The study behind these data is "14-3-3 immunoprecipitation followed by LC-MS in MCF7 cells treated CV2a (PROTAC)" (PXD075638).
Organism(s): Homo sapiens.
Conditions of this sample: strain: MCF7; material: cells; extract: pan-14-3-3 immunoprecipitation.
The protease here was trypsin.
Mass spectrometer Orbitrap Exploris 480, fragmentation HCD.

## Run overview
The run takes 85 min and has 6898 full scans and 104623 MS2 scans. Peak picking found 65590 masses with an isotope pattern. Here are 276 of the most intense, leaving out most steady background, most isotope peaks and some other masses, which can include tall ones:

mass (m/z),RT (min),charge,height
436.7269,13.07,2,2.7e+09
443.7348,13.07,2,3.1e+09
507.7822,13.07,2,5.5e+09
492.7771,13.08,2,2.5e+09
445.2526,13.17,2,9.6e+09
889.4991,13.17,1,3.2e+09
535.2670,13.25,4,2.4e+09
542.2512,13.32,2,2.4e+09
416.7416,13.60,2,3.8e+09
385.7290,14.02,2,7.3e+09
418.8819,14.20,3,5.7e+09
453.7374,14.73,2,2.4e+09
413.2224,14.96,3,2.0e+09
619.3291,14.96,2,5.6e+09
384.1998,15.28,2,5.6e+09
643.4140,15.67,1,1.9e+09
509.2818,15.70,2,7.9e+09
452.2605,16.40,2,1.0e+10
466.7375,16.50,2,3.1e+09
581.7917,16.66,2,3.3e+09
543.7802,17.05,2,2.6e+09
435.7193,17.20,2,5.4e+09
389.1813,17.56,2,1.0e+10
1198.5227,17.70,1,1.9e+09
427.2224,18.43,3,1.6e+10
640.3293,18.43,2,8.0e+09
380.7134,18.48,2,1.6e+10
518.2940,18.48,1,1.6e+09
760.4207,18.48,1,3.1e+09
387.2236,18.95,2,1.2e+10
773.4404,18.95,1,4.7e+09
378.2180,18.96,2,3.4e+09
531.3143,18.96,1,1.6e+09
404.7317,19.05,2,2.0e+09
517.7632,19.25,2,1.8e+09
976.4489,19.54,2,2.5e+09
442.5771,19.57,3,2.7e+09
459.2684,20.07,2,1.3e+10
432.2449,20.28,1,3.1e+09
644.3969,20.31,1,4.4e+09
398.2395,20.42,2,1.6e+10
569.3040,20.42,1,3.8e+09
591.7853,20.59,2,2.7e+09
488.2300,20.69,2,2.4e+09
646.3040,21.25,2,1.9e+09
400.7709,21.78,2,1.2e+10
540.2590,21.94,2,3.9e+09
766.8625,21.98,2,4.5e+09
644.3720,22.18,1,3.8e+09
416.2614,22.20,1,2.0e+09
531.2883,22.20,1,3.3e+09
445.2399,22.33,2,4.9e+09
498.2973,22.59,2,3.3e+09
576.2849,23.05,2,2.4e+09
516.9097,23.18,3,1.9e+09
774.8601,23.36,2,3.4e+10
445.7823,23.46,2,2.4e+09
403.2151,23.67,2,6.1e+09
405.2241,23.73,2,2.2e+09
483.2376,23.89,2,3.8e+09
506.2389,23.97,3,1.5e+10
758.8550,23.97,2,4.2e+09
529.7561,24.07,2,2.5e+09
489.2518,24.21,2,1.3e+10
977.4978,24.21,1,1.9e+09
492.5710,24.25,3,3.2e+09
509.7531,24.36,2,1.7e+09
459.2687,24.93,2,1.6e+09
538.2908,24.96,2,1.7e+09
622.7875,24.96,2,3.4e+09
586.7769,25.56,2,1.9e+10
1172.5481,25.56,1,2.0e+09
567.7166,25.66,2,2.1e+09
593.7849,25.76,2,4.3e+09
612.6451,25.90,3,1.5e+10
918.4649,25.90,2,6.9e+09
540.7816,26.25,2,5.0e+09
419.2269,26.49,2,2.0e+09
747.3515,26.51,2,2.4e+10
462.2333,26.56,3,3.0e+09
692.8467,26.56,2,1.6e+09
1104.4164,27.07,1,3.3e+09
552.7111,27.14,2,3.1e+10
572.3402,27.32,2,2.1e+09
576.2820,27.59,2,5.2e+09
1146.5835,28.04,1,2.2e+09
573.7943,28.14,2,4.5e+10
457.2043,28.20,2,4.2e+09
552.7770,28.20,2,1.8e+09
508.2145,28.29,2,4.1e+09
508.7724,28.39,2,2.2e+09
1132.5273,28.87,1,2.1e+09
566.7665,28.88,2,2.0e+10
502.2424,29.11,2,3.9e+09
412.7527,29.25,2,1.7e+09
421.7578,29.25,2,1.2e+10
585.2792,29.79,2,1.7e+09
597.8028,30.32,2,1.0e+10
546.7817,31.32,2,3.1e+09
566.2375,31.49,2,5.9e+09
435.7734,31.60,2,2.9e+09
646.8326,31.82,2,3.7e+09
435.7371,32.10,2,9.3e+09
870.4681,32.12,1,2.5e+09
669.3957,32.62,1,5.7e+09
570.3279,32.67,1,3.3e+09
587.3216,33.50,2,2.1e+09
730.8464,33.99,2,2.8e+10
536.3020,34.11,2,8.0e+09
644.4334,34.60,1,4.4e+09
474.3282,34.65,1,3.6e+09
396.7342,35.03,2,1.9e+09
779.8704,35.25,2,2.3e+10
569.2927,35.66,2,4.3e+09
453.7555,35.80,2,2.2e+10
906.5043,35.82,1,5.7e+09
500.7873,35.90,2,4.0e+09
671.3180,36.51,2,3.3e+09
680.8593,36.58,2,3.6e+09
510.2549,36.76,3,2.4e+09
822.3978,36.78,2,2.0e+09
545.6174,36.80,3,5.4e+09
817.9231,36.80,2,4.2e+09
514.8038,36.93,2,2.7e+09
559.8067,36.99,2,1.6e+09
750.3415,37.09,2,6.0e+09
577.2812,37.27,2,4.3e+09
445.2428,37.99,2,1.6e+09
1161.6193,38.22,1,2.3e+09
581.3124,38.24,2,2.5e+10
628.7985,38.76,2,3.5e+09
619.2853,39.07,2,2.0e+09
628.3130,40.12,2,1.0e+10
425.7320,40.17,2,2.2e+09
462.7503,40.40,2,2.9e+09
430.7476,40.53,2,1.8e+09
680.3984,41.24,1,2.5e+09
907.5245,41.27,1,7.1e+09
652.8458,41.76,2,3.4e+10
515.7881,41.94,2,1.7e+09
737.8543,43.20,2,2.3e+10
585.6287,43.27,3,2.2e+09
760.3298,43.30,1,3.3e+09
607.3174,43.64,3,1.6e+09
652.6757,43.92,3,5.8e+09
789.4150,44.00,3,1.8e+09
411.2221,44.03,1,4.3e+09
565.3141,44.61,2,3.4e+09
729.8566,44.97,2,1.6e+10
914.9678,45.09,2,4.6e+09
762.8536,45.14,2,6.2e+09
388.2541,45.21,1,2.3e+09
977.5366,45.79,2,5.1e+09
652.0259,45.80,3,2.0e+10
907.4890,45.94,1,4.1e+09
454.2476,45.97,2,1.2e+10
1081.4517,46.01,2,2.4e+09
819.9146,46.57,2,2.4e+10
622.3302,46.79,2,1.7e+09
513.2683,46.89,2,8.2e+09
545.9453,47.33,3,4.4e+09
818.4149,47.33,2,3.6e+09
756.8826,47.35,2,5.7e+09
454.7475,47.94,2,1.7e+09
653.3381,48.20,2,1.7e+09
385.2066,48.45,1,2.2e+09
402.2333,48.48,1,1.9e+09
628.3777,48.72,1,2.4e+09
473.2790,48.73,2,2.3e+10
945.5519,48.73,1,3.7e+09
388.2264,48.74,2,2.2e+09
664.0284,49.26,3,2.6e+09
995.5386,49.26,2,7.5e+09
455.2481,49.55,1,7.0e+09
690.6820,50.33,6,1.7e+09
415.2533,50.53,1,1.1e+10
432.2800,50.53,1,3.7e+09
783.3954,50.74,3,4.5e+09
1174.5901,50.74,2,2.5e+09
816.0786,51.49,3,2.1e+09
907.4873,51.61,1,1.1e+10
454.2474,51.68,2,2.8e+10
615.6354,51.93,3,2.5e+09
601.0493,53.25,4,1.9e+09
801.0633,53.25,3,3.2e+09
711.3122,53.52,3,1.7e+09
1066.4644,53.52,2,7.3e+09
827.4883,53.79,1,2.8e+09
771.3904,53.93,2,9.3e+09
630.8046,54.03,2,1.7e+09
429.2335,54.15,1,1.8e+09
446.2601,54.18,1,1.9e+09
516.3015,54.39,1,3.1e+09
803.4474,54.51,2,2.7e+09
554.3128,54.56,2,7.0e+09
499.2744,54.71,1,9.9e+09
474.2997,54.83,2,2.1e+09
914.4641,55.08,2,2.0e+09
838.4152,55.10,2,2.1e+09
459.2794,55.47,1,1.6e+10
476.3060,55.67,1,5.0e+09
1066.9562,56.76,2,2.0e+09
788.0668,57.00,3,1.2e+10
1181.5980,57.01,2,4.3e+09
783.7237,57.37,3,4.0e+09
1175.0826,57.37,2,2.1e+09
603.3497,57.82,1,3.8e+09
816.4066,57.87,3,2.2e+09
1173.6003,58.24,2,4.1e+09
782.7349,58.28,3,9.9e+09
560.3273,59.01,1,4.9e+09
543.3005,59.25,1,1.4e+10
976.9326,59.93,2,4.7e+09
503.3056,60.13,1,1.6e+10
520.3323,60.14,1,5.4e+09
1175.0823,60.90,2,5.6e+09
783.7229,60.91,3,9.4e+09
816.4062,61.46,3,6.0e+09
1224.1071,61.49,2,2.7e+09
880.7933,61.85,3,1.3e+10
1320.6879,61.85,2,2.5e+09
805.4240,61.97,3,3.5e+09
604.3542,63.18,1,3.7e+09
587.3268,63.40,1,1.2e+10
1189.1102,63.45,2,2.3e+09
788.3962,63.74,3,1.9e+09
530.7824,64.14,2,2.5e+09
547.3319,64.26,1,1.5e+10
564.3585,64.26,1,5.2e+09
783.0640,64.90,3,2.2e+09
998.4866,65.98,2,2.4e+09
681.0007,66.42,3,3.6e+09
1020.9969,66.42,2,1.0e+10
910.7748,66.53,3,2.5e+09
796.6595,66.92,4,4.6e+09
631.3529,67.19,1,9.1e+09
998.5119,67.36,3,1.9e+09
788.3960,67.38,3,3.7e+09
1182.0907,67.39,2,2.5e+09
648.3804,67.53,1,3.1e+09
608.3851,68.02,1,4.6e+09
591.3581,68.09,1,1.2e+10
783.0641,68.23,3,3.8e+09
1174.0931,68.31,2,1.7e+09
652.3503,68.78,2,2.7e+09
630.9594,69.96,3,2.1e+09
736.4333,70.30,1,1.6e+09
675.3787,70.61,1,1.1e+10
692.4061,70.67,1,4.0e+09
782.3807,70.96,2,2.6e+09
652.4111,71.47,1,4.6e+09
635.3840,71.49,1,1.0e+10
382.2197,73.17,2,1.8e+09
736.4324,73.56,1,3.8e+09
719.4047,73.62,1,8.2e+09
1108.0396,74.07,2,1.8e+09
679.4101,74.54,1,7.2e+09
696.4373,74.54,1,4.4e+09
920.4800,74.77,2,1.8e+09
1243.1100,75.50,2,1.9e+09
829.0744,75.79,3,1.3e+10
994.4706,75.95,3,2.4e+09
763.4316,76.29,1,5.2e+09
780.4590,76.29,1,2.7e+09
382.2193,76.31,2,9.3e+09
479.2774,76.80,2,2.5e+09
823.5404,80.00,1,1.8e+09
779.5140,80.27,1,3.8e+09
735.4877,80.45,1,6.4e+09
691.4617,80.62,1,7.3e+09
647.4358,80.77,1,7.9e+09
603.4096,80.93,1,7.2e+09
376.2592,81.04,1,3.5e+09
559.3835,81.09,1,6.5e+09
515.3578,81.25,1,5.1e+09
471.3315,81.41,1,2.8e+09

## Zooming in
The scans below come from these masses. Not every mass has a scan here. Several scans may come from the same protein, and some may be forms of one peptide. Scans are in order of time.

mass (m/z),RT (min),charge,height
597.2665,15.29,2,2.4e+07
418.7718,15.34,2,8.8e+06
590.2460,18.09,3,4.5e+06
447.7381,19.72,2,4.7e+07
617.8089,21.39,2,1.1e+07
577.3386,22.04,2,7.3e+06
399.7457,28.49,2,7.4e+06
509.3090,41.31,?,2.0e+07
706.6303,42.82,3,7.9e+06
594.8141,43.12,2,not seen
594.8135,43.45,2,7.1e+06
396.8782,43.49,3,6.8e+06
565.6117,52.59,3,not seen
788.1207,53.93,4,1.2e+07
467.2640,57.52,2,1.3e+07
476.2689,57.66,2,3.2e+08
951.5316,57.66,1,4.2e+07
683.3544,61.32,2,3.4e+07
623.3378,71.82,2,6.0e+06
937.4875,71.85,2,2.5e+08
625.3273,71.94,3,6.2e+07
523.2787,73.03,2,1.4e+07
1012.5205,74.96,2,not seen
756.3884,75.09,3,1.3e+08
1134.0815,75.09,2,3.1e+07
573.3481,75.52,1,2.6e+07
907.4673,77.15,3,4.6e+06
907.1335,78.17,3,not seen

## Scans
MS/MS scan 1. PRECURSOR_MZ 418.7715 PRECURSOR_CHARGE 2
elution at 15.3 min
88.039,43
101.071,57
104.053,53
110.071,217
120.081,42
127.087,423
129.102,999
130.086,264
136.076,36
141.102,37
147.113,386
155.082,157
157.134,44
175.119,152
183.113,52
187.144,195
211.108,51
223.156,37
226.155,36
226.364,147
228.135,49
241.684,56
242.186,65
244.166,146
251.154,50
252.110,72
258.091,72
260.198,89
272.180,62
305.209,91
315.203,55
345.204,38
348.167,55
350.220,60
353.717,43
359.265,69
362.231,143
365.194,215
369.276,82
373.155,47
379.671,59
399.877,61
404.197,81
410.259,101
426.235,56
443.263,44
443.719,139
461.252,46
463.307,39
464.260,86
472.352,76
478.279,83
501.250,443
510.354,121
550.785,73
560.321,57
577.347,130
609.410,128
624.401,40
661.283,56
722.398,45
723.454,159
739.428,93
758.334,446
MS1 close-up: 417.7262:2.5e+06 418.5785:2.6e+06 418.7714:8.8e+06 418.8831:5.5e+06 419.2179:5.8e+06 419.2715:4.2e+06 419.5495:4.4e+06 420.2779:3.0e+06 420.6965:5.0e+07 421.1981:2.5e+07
Fragment assignments: 110.07: Imm-H | 129.10: y1-H2O | 130.09: y1-NH3 | 147.11: y1 | 211.11: b2-NH3 | 228.14: b2 | 242.19: y2-H2O | 260.20: y2 | 305.21: y5++ | 348.17: b3-NH3 | 350.22: internal-HIV | 353.72: y6-NH3++ | 359.27: y3 | 362.23: y6++ | 365.19: b3 | 410.26: precursor-NH3++ | 461.25: b4-NH3 | 463.31: internal-HIVL | 464.26: internal-NHIV | 472.35: y4 | 478.28: b4 | 560.32: b5-NH3 | 577.35: b5 | 609.41: y5 | 723.45: y6
Hits:
  INHIVLK | 0.99
Further peaks fit a co-eluting peptide: GPTIKPC(cam)PPC(cam)K, charge 3, m/z 418.88; its peaks: 155.08: b2 | 404.20: y3 | 501.25: y4 | 661.28: y5 | 758.33: y6

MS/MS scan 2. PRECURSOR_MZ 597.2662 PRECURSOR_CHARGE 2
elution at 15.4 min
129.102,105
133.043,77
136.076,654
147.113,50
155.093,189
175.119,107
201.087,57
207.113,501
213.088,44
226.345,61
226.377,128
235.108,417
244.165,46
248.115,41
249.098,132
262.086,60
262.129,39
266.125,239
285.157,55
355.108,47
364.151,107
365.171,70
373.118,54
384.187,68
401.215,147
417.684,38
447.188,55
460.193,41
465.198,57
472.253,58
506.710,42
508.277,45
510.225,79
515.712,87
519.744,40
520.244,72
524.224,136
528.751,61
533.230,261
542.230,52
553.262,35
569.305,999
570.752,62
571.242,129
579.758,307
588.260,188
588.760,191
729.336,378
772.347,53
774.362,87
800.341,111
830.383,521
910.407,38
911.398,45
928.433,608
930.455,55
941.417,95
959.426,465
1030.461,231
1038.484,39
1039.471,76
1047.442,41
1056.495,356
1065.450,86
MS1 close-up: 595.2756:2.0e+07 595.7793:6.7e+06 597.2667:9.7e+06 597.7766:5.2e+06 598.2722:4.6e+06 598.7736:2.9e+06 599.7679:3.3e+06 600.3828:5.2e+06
Fragment assignments: 133.04: Imm-C(cam) | 136.08: Imm-Y | 175.12: y1 | 201.09: internal-AE | 207.11: a2 | 235.11: b2 | 262.09: internal-TC(cam) | 285.16: y5++ | 364.15: b3 | 365.17: y6++ | 384.19: y3-NH3 | 401.22: y3 | 447.19: b4-H2O | 465.20: b4 | 472.25: y4 | 569.31: y5 | 588.26: precursor-H2O++ | 588.76: precursor-H2O++ iso1 | 729.34: y6 | 830.38: y7 | 941.42: y8-H2O | 959.43: y8 | 1030.46: y9
Hits:
  YAETC(cam)PAPER | 0.99

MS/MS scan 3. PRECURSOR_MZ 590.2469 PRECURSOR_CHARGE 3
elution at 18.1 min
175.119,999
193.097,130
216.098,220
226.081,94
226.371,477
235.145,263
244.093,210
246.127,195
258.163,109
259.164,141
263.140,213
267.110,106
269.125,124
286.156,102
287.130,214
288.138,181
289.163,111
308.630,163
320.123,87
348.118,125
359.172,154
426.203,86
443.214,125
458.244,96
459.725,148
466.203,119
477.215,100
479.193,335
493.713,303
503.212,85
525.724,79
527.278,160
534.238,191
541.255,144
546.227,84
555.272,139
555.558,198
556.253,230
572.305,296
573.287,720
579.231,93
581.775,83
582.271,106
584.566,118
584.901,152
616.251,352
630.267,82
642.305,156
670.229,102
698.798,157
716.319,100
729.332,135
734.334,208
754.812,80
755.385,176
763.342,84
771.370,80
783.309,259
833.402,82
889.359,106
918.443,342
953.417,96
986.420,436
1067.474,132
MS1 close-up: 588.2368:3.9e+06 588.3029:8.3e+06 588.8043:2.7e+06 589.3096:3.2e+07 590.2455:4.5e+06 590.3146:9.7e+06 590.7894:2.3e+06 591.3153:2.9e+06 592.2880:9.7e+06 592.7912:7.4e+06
Fragment assignments: 216.10: a2 | 226.08: b2-H2O | 244.09: b2 | 308.63: y5++ | 466.20: y11+++ | 479.19: y4 | 493.71: y8++ | 541.26: y9-H2O++ | 584.57: precursor-NH3+++ | 584.90: precursor-NH3+++ iso1 | 616.25: y5 | 630.27: y10++ | 670.23: b5 | 698.80: y11++ | 729.33: y6 | 754.81: y12-NH3++ | 783.31: b6 | 889.36: y7 | 986.42: y8
Hits:
  NEEHC(cam)LPC(cam)LHGC(cam)DK | 0.99

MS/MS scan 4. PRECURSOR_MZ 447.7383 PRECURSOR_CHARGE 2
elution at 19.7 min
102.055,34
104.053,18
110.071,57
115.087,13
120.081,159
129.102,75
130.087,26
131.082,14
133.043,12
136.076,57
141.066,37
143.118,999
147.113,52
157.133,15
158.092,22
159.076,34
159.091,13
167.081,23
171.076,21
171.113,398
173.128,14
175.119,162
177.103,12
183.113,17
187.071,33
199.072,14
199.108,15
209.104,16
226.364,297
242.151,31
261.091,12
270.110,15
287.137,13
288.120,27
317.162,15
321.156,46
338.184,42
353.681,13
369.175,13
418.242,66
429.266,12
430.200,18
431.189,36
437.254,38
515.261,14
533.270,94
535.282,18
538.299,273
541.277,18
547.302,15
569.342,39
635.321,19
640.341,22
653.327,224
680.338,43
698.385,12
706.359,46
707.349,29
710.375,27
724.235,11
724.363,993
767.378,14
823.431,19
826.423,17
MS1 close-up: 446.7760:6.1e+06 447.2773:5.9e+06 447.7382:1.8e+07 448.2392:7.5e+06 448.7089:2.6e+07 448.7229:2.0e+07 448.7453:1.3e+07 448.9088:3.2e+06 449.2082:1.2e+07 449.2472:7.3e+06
Fragment assignments: 136.08: Imm-Y | 143.12: a2 | 158.09: y1-NH3 | 159.08: internal-AD-CO | 171.11: b2 | 175.12: y1 | 187.07: internal-AD | 242.15: b3 | 270.11: internal-ADT-H2O | 288.12: internal-ADT | 321.16: y2-NH3 | 338.18: y2 | 353.68: y6-H2O++ | 437.25: y3 | 538.30: y4 | 635.32: y5-H2O | 653.33: y5 | 706.36: y6-H2O | 724.36: y6 | 823.43: y7
Hits:
  AVADTVYR | 0.99

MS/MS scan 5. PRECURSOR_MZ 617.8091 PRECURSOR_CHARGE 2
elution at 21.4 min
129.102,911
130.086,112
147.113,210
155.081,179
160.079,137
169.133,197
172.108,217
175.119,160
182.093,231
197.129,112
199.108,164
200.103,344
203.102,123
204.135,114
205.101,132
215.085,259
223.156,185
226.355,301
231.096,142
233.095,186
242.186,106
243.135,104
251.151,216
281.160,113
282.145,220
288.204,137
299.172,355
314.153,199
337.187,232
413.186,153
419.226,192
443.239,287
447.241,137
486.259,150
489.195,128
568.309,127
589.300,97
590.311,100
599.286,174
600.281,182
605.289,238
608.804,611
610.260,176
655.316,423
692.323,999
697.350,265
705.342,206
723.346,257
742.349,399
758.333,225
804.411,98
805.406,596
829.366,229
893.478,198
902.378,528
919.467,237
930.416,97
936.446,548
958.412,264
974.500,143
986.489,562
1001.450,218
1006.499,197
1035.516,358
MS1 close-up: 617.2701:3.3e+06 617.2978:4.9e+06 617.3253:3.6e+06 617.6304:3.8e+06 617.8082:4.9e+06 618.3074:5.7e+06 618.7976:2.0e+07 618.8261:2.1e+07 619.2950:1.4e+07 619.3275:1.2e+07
Fragment assignments: 129.10: y1-H2O | 130.09: y1-NH3 | 147.11: y1 | 172.11: a2 | 182.09: b2-H2O | 200.10: b2 | 204.14: y2 | 281.16: b3-H2O | 282.15: b3-NH3 | 299.17: b3 | 413.19: b4-NH3 | 419.23: y5 | 605.29: y7 | 608.80: precursor-H2O++ | 692.32: y8 | 805.41: y9 | 936.45: y10 | 1035.52: y11
Hits:
  QAVMISGESGAGK | 0.99

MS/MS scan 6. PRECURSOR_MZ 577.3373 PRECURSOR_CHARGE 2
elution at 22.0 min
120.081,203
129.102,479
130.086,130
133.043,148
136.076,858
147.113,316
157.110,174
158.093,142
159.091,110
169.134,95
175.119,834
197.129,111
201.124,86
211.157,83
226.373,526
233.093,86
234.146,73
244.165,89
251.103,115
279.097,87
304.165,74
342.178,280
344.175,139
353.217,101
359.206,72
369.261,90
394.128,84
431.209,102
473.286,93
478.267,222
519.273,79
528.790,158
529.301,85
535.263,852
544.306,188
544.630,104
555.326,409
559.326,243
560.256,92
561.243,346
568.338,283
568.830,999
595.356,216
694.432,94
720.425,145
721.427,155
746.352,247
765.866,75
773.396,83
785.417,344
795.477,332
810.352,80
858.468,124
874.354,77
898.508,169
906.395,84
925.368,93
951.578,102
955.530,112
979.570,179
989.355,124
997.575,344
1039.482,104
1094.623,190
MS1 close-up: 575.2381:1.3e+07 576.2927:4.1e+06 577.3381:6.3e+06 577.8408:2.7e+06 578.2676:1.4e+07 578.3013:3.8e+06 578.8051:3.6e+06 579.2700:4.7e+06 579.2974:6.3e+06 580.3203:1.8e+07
Fragment assignments: 157.11: y1-H2O | 158.09: y1-NH3 | 175.12: y1 | 342.18: y3-NH3 | 359.21: y3 | 369.26: b3 | 559.33: y5 | 568.34: precursor-H2O++ | 568.83: precursor-NH3++ | 595.36: b5 | 694.43: b6 | 785.42: y7 | 795.48: b7 | 898.51: y8 | 979.57: b9 | 997.58: y9
Hits:
  RVLPEVTPSR | 0.99

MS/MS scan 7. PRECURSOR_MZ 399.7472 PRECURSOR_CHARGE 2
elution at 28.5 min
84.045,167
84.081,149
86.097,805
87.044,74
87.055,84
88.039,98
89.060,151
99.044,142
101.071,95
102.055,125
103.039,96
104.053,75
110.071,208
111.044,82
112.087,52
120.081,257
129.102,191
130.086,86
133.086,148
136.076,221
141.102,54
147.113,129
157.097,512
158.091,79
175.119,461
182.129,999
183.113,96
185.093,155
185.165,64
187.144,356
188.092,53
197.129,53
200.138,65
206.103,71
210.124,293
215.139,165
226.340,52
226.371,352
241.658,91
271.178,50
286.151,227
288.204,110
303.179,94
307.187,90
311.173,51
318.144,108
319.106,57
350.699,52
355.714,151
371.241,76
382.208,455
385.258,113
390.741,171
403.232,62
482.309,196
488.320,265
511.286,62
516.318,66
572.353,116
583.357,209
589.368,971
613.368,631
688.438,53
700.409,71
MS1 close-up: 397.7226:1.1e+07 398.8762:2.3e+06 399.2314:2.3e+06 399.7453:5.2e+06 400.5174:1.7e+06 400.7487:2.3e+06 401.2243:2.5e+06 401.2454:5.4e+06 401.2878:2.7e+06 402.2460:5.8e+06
Fragment assignments: nothing assigned
Hits: unidentified

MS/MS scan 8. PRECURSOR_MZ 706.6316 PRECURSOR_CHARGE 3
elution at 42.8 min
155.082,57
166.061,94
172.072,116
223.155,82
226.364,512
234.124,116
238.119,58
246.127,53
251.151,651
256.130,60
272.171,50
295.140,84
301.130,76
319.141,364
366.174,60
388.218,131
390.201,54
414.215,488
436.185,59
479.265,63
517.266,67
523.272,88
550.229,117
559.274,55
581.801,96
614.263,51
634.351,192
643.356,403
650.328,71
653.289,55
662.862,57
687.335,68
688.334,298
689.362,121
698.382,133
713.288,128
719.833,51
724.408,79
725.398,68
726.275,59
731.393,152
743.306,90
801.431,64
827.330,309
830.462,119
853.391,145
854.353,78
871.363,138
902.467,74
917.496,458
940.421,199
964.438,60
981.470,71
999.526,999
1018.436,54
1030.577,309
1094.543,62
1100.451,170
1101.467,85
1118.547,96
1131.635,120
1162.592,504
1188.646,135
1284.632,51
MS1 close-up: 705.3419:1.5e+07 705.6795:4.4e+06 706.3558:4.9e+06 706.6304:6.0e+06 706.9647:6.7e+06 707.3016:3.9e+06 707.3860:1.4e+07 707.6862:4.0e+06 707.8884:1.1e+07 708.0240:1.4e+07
Fragment assignments: 390.20: y3 | 436.19: b7++ | 550.23: y4 | 614.26: b5 | 713.29: y5 | 726.28: b6-NH3 | 743.31: b6 | 827.33: y6 | 854.35: b7-NH3 | 871.36: b7 | 940.42: y7 | 1018.44: b8 | 1100.45: y8
Hits:
  QHNSFEQFC(cam)INYC(cam)NEK | 0.99

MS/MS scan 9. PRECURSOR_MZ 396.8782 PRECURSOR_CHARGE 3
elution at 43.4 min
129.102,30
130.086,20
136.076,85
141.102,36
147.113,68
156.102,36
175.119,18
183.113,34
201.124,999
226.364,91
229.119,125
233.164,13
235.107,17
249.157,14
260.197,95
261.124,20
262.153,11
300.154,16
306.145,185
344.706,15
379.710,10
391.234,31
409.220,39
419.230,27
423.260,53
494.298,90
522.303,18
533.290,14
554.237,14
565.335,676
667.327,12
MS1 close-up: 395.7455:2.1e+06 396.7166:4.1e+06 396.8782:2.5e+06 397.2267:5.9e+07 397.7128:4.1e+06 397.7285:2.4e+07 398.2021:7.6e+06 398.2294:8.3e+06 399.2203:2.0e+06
Fragment assignments: 175.12: y1 | 262.15: y2 | 409.22: y3 | 522.30: y4 | 554.24: b5 | 667.33: b6
Hits:
  EHMVGIIFSR | 0.90
Further peaks fit a co-eluting peptide: DIAAYIK, charge 2, m/z 397.23; its peaks: 147.11: y1 | 229.12: b2 | 260.20: y2 | 300.15: b3 | 423.26: y3 | 494.30: y4 | 565.34: y5

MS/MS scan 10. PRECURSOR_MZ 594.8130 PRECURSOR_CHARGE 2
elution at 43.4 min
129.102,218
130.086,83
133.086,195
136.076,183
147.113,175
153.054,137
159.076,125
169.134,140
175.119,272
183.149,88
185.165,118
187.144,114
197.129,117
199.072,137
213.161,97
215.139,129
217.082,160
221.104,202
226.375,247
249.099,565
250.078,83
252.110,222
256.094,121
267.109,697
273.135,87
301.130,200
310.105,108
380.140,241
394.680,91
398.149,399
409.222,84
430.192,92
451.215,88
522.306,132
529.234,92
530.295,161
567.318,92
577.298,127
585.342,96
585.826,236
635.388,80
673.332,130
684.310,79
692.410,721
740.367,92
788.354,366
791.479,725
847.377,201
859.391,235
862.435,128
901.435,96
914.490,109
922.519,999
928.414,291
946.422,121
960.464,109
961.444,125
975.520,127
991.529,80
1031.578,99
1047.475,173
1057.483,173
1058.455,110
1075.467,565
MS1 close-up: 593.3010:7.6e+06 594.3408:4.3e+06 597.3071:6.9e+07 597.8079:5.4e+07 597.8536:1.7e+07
Same neutral mass as scan 9, at another charge and at about the same time. Recurring here: that scan's y1, y3 and y4.
Fragment assignments: 175.12: y1 | 249.10: b2-H2O | 267.11: b2 | 380.14: b3-H2O | 398.15: b3 | 409.22: y3 | 522.31: y4 | 530.30: y9++ | 635.39: y5 | 692.41: y6 | 791.48: y7 | 922.52: y8
Hits:
  EHMVGIIFSR | 0.99

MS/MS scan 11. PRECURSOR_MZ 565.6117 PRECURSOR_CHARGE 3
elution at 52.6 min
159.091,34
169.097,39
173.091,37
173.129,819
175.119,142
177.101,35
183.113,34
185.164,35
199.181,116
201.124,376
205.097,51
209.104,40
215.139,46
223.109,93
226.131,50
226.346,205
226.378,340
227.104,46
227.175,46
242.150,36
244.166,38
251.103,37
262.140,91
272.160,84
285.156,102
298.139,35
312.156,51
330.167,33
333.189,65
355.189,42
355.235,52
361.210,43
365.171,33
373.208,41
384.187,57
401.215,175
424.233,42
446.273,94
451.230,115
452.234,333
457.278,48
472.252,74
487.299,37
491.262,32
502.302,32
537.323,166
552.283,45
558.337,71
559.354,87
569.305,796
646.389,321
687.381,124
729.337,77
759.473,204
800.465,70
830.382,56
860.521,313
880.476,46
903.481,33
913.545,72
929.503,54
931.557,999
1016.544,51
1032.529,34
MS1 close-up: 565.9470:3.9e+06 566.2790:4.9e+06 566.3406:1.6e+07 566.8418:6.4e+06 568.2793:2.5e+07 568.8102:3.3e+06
Compared with scan 2, this peptide measures about 501.30 Da heavier. Recurring here: that scan's y1, y3, y4, y5, y5++, y6, y6++ and y7.
Fragment assignments: 175.12: y1 | 199.18: a2 | 227.18: b2 | 285.16: y5++ | 298.14: internal-APE | 355.24: b3 | 365.17: y6++ | 384.19: y3-NH3 | 401.22: y3 | 472.25: y4 | 502.30: b4 | 552.28: y5-NH3 | 569.31: y5 | 729.34: y6 | 830.38: y7
Hits:
  LLQFYAETC(cam)PAPER | 0.99

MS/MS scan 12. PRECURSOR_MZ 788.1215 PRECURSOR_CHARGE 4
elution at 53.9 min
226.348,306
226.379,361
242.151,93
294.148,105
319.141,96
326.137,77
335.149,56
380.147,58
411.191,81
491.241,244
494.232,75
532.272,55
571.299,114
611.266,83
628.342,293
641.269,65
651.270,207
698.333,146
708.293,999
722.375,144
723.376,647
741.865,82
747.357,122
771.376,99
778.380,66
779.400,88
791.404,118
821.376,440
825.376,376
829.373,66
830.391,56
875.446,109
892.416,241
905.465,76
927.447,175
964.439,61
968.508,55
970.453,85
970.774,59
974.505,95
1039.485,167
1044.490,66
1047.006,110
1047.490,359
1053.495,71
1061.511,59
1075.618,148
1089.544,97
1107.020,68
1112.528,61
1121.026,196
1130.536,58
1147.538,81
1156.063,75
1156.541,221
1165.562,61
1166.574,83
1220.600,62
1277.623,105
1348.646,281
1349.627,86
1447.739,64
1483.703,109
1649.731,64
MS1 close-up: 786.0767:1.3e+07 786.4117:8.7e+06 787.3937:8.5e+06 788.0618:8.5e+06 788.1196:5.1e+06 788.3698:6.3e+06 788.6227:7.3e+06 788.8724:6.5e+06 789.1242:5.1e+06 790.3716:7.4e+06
Fragment assignments: 242.15: b2 | 326.14: y5++ | 335.15: y2 | 411.19: y7++ | 491.24: y4 | 611.27: internal-PPTGEE | 651.27: y5 | 708.29: y6 | 741.87: b13-H2O++ | 821.38: y7 | 825.38: y15++ | 892.42: y8 | 1039.49: y9 | 1047.01: b19-H2O++ | 1047.49: b19-NH3++ | 1061.51: y19++ | 1121.03: b20-NH3++ | 1156.54: b21-NH3++ | 1166.57: y21++ | 1349.63: b25-H2O++ | 1483.70: b13-NH3 | 1649.73: y15
Hits:
  QLEGTEC(cam)PLHVVHPPTGEEFALGC(cam)GVC(cam)R | 0.90

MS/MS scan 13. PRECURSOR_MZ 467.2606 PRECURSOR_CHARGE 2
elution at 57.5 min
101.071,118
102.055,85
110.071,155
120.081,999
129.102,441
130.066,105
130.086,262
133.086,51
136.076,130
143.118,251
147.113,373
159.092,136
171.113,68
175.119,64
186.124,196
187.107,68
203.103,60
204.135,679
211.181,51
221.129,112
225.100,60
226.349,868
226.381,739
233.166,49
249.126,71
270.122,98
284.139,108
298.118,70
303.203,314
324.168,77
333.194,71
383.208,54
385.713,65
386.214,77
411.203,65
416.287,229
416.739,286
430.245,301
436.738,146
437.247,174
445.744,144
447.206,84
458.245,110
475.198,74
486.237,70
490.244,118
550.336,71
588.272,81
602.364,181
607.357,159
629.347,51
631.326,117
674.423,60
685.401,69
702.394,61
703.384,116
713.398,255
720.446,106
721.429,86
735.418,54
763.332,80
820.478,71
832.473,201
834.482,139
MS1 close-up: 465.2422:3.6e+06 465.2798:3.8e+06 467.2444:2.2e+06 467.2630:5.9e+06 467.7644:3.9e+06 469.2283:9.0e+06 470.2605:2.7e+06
Fragment assignments: 120.08: Imm-F | 129.10: y1-H2O | 130.09: y1-NH3 | 147.11: y1 | 159.09: Imm-W | 186.12: y2-H2O | 187.11: y2-NH3 | 204.14: y2 | 221.13: a2 | 249.13: b2 | 303.20: y3 | 383.21: internal-T(-h2o)WL | 416.29: y4 | 416.74: y7++ | 602.36: y5 | 631.33: b5 | 685.40: y6 | 832.47: y7
Hits:
  TFT(-h2o)WLVGK | 0.90

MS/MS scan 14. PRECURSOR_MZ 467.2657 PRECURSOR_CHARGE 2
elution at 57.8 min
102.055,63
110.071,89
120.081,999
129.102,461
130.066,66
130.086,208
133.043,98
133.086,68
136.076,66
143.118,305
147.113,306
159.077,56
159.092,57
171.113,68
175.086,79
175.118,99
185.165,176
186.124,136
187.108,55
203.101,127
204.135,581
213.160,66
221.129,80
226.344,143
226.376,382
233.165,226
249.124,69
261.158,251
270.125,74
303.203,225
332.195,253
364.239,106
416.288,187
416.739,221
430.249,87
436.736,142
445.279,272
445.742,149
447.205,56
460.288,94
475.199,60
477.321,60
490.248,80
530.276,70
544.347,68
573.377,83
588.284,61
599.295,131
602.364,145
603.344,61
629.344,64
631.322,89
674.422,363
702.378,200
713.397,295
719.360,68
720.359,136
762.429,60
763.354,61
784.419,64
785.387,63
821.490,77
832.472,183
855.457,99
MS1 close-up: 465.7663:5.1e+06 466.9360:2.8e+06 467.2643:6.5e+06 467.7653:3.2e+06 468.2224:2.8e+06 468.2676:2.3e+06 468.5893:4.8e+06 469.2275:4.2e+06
The same precursor as scan 13 and at about the same time. The peaks in common include that scan's b5, y1, y2, y3, y4, y5, y7 and y7++.
Fragment assignments: 120.08: Imm-F | 129.10: y1-H2O | 130.09: y1-NH3 | 147.11: y1 | 159.09: Imm-W | 186.12: y2-H2O | 187.11: y2-NH3 | 204.14: y2 | 221.13: a2 | 249.12: b2 | 303.20: y3 | 416.29: y4 | 416.74: y7++ | 530.28: internal-FT(-h2o)WL | 602.36: y5 | 631.32: b5 | 832.47: y7
Hits:
  TFT(-h2o)WLVGK | 0.90

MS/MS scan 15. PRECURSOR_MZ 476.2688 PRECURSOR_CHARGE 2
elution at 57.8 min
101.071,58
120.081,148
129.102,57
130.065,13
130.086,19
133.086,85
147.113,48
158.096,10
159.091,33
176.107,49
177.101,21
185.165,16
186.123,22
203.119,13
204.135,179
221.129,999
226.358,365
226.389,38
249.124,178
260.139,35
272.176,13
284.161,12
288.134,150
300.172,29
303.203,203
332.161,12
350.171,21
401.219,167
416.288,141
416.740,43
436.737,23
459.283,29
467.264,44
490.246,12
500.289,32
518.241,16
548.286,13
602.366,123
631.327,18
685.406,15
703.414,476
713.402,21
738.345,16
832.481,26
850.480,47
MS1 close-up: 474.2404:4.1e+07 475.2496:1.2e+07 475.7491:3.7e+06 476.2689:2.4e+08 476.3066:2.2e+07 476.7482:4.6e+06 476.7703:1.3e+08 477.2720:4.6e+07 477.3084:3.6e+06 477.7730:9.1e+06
Against scan 14, this peptide measures about 18.01 Da heavier. Shared peaks include scan 14's b2, y1, y2, y3, y4 and y5. Moved by the same mass: scan 14's y7 to 850.48.
Fragment assignments: 120.08: Imm-F | 129.10: y1-H2O | 130.09: y1-NH3 | 147.11: y1 | 159.09: Imm-W | 186.12: y2-H2O | 204.14: y2 | 221.13: a2 | 249.12: b2 | 260.14: internal-TW-CO | 272.18: internal-WL-CO | 288.13: internal-TW | 300.17: internal-WL | 303.20: y3 | 332.16: b3-H2O | 350.17: b3 | 401.22: internal-TWL | 416.29: y4 | 416.74: y7-H2O++ | 467.26: precursor-H2O++ | 500.29: internal-TWLV | 518.24: b4-H2O | 548.29: internal-FTWL | 602.37: y5 | 631.33: b5-H2O | 685.41: y6-H2O | 703.41: y6 | 850.48: y7
Hits:
  TFTWLVGK | 0.99

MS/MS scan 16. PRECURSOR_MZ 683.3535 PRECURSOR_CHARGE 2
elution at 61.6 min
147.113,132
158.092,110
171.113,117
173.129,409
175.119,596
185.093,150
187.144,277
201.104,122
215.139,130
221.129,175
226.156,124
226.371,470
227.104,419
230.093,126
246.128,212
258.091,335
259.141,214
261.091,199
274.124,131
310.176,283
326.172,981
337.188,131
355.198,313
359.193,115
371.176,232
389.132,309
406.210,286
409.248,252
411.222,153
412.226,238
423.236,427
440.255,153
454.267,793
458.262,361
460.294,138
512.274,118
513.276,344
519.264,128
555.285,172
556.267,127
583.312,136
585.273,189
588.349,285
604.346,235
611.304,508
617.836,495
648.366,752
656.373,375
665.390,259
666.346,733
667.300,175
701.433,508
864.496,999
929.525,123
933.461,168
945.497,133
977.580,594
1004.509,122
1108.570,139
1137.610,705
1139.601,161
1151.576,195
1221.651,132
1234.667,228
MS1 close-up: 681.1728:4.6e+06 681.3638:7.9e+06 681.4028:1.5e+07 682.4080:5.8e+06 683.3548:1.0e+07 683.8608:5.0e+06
Fragment assignments: 158.09: y1-NH3 | 175.12: y1 | 201.10: a2 | 371.18: internal-PC(cam)L | 389.13: b3 | 460.29: y4 | 588.35: y5 | 617.84: y10++ | 701.43: y6 | 864.50: y7 | 977.58: y8 | 1137.61: y9 | 1234.67: y10
Hits:
  MPC(cam)LYLQTLAR | 0.99

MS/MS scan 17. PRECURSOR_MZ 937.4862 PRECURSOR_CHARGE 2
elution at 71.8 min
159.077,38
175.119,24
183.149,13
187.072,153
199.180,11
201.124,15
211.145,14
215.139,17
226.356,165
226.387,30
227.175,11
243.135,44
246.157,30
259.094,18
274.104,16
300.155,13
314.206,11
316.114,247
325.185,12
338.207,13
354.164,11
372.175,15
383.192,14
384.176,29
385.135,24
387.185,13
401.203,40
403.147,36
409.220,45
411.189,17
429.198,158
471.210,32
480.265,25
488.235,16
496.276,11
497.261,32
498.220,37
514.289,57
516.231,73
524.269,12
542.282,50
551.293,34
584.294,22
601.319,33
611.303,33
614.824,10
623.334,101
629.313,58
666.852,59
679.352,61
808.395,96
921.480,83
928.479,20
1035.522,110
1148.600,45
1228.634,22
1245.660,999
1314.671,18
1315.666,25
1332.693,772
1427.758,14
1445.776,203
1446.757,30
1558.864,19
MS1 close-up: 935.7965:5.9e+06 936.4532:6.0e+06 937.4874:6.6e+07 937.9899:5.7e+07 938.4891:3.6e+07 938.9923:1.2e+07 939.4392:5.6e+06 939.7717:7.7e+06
Fragment assignments: 159.08: a2 | 175.12: y1 | 183.15: internal-PL-CO | 187.07: b2 | 199.18: internal-LL-CO | 201.12: internal-LS | 211.15: internal-PL | 215.14: internal-EL-CO | 227.18: internal-LL | 243.14: internal-EL | 246.16: y2 | 259.09: internal-EE | 314.21: internal-LLS | 316.11: b3 | 325.19: internal-PLN | 354.16: internal-EEL-H2O | 372.18: internal-EEL | 401.20: a4 | 409.22: y3 | 411.19: b4-H2O | 429.20: b4 | 514.29: a5 | 524.27: b5-H2O | 542.28: b5 | 551.29: y5 | 601.32: a6 | 611.30: b6-H2O | 614.82: y11-NH3++ | 623.33: y11++ | 629.31: b6 | 666.85: y12++ | 679.35: y6 | 808.40: y7 | 921.48: y8 | 928.48: precursor-H2O++ | 1035.52: y9 | 1148.60: y10 | 1228.63: y11-NH3 | 1245.66: y11 | 1314.67: y12-H2O | 1315.67: y12-NH3 | 1332.69: y12 | 1427.76: y13-H2O | 1445.78: y13 | 1558.86: y14
Hits:
  GEELLSPLNLEQAAYAR | 0.99

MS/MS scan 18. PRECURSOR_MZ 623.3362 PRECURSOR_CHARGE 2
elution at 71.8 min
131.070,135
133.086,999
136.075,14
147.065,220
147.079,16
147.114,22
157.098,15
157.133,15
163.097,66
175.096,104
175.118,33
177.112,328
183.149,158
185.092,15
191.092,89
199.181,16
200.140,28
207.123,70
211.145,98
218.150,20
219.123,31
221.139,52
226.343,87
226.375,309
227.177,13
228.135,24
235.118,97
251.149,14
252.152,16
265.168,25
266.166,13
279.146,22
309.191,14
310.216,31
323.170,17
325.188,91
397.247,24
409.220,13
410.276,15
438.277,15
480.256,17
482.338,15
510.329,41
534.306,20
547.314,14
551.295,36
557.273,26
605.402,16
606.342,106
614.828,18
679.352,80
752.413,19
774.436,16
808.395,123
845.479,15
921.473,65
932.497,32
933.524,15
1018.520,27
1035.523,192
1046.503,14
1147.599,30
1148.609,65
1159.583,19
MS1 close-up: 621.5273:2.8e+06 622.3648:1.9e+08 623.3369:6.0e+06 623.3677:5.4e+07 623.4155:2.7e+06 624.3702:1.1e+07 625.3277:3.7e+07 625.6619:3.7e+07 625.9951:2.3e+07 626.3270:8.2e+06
Relative to scan 17, the neutral mass is about 628.30 Da lighter. Recurring here: that scan's y1, y3, y5, y6, y7, y8, y9 and y10.
Fragment assignments: 136.08: Imm-Y | 175.12: y1 | 183.15: a2 | 211.15: b2 | 325.19: b3 | 409.22: y3 | 410.28: a4 | 438.28: b4 | 480.26: y4 | 551.30: y5 | 614.83: precursor-NH3++ | 679.35: y6 | 808.40: y7 | 921.47: y8 | 1035.52: y9 | 1148.61: y10
Hits:
  PLNLEQAAYAR | 0.99

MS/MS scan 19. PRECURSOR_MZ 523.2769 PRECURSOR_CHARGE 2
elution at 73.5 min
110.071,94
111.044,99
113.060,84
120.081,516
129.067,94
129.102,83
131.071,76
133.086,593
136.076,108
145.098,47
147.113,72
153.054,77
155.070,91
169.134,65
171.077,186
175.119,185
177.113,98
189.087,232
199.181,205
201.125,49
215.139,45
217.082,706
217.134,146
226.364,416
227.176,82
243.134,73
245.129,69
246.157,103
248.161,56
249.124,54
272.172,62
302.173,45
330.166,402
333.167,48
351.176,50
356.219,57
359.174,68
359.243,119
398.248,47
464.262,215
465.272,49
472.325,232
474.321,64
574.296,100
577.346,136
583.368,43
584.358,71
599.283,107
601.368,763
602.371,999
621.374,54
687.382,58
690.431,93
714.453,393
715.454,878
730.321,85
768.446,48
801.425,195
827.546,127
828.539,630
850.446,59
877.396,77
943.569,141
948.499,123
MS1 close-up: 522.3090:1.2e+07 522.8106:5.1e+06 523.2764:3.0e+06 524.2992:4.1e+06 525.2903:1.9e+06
Fragment assignments: 120.08: Imm-F | 175.12: y1 | 217.13: a2 | 245.13: b2 | 359.17: b3 | 574.30: y5 | 687.38: y6 | 801.43: y7 | 948.50: y8
Hits:
  PFNLAEAQR | 0.75

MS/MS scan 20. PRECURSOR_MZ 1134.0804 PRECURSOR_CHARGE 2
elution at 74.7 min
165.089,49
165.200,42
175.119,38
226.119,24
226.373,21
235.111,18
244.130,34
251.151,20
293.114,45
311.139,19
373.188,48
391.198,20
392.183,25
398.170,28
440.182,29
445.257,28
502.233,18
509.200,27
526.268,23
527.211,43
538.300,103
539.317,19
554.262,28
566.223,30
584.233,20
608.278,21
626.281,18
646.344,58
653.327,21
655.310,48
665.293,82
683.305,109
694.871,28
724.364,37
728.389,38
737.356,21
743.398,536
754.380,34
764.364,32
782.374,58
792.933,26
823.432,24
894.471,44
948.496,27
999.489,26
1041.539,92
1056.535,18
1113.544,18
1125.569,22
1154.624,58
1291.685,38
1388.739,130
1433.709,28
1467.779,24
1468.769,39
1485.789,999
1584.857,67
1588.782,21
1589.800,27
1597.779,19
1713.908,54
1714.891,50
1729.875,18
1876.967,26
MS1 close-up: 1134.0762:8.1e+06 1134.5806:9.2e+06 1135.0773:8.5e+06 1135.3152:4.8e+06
Compared with scan 4, this peptide measures about 1372.68 Da heavier. The peaks in common include that scan's y1, y4, y5, y6 and y7.
Fragment assignments: 175.12: y1 | 226.12: b3-H2O | 235.11: internal-SF | 244.13: b3 | 251.15: internal-HL | 293.11: internal-YE | 311.14: internal-FY | 373.19: b4-H2O | 391.20: b4 | 392.18: internal-YEV | 398.17: internal-SFY | 440.18: internal-FYE | 445.26: internal-PPHL | 526.27: a5 | 538.30: y4 | 554.26: b5 | 646.34: y11++ | 653.33: y5 | 655.31: a6 | 665.29: b6-H2O | 683.31: b6 | 694.87: y12++ | 724.36: y6 | 743.40: y13++ | 754.38: a7 | 764.36: b7-H2O | 782.37: b7 | 792.93: y14++ | 823.43: y7 | 894.47: y8 | 1041.54: y9 | 1113.54: b10 | 1125.57: precursor-NH3++ | 1154.62: y10 | 1291.69: y11 | 1388.74: y12 | 1467.78: y13-H2O | 1468.77: y13-NH3 | 1485.79: y13 | 1584.86: y14 | 1713.91: y15 | 1729.88: b16 | 1876.97: y16
Hits:
  GVSFYEVPPHLFAVADTVYR | 0.99

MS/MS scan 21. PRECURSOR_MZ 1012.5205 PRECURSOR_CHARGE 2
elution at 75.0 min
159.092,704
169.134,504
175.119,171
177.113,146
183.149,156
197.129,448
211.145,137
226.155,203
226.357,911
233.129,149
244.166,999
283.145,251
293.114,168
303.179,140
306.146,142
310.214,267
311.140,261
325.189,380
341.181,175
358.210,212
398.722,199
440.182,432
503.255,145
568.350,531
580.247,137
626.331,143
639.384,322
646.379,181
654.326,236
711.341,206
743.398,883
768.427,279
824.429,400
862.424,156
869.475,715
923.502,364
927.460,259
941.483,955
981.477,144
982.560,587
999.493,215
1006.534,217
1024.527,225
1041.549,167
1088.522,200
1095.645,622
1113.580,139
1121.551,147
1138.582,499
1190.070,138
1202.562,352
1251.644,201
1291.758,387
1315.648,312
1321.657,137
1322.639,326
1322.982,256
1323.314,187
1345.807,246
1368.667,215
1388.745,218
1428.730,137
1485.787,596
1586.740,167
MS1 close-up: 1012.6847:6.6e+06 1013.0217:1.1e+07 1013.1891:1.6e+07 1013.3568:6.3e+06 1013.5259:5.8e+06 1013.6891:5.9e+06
Compared with scan 20, the neutral mass is about 243.12 Da lighter. Shared peaks include scan 20's y1, y12, y13 and y13++. Moved by the same mass: scan 20's b5 to 311.14 (b2 here), b6 to 440.18 (b3 here).
Fragment assignments: 175.12: y1 | 283.15: a2 | 311.14: b2 | 440.18: b3 | 743.40: y13++ | 1388.75: y12 | 1485.79: y13
Hits:
  FYEVPPHLFAVADTVYR | 0.80

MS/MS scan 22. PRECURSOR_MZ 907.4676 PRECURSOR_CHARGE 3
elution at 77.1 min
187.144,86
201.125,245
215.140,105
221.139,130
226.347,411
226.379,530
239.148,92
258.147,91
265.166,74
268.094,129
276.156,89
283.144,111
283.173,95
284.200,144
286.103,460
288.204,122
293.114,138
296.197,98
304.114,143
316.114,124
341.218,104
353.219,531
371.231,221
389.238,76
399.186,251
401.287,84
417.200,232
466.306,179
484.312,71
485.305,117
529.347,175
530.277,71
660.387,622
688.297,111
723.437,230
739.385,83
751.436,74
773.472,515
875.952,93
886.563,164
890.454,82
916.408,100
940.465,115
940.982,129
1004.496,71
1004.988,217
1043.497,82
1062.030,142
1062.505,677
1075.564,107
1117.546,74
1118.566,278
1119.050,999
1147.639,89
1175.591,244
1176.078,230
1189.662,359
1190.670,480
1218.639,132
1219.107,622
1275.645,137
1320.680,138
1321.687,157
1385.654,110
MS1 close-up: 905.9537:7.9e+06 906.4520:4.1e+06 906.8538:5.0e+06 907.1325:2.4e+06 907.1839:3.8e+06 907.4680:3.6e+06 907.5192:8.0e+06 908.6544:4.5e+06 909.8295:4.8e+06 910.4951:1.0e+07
Fragment assignments: nothing assigned
Hits: unassigned

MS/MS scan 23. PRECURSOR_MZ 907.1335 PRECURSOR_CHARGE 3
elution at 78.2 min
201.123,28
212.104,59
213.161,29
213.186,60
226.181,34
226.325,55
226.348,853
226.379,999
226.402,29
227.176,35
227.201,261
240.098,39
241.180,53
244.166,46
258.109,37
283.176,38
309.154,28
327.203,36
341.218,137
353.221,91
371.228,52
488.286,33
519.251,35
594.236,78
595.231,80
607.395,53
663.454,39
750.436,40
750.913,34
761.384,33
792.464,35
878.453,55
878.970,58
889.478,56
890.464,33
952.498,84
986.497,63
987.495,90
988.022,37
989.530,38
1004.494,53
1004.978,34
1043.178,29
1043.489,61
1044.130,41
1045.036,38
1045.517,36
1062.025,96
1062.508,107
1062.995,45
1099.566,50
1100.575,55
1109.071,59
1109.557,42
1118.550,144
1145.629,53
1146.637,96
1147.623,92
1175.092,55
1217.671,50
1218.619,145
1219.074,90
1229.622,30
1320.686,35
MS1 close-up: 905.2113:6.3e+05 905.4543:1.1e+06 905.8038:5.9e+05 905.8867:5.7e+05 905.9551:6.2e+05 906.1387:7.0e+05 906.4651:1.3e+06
Fragment assignments: 353.22: b4-H2O | 371.23: b4 | 750.44: y6 | 952.50: b9-H2O | 1004.49: y17++ | 1062.03: y18++ | 1109.56: y19-H2O++ | 1118.55: y19++ | 1175.09: y20++ | 1218.62: y21++ | 1320.69: y12
Hits:
  GIISILDEEC(cam)LRPGEATDLTFLEK | 0.90

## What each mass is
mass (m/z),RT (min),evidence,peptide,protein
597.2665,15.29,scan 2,YAETC(cam)PAPER,MYO1C
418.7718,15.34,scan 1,INHIVLK,MYCBP2
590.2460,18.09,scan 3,NEEHC(cam)LPC(cam)LHGC(cam)DK,MYCBP2
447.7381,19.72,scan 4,AVADTVYR,MYO1C
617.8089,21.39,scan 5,QAVMISGESGAGK,MYO1C
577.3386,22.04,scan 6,RVLPEVTPSR,MYCBP2
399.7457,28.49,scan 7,unknown,-
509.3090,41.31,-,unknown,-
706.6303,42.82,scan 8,QHNSFEQFC(cam)INYC(cam)NEK,MYO1C
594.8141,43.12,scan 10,EHMVGIIFSR,MYCBP2
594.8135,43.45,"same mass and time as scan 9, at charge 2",EHMVGIIFSR,MYCBP2
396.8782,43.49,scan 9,EHMVGIIFSR,MYCBP2
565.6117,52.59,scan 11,LLQFYAETC(cam)PAPER,MYO1C
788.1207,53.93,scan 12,QLEGTEC(cam)PLHVVHPPTGEEFALGC(cam)GVC(cam)R,MYCBP2
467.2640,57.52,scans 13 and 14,TFT(-h2o)WLVGK,MYO1C
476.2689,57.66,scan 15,TFTWLVGK,MYO1C
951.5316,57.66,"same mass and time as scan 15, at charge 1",TFTWLVGK,MYO1C
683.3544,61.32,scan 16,MPC(cam)LYLQTLAR,MYCBP2
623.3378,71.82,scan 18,PLNLEQAAYAR,MYO1C
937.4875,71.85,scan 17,GEELLSPLNLEQAAYAR,MYO1C
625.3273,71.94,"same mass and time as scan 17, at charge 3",GEELLSPLNLEQAAYAR,MYO1C
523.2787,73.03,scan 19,PFNLAEAQR (uncertain),"SLC25A13, if the peptide is right"
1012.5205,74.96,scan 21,FYEVPPHLFAVADTVYR (uncertain),"MYO1C, if the peptide is right"
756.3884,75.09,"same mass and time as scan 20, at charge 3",GVSFYEVPPHLFAVADTVYR,MYO1C
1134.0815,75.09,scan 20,GVSFYEVPPHLFAVADTVYR,MYO1C
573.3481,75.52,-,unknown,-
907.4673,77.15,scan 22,unknown,-
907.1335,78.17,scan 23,GIISILDEEC(cam)LRPGEATDLTFLEK,MYO1C

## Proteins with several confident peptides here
- Scans 1, 3, 6, 9, 10, 12 and 16: 6 peptides of E3 ubiquitin-protein ligase MYCBP2 (MYCBP2, O75592). These scans cover residues 3390-3400, 3950-3959, 4064-4073, 4402-4415, 4482-4488 and 4646-4673 of its 4678 residues.
- Scans 2, 4, 5, 8, 11, 13, 14, 15, 17, 18, 20 and 23: 10 peptides of Unconventional myosin-Ic (MYO1C, O00159). These scans cover residues 106-125, 134-146, 153-166, 362-378, 389-396, 429-444 and 489-512 of its 1063 residues. Scan 21 may belong here too.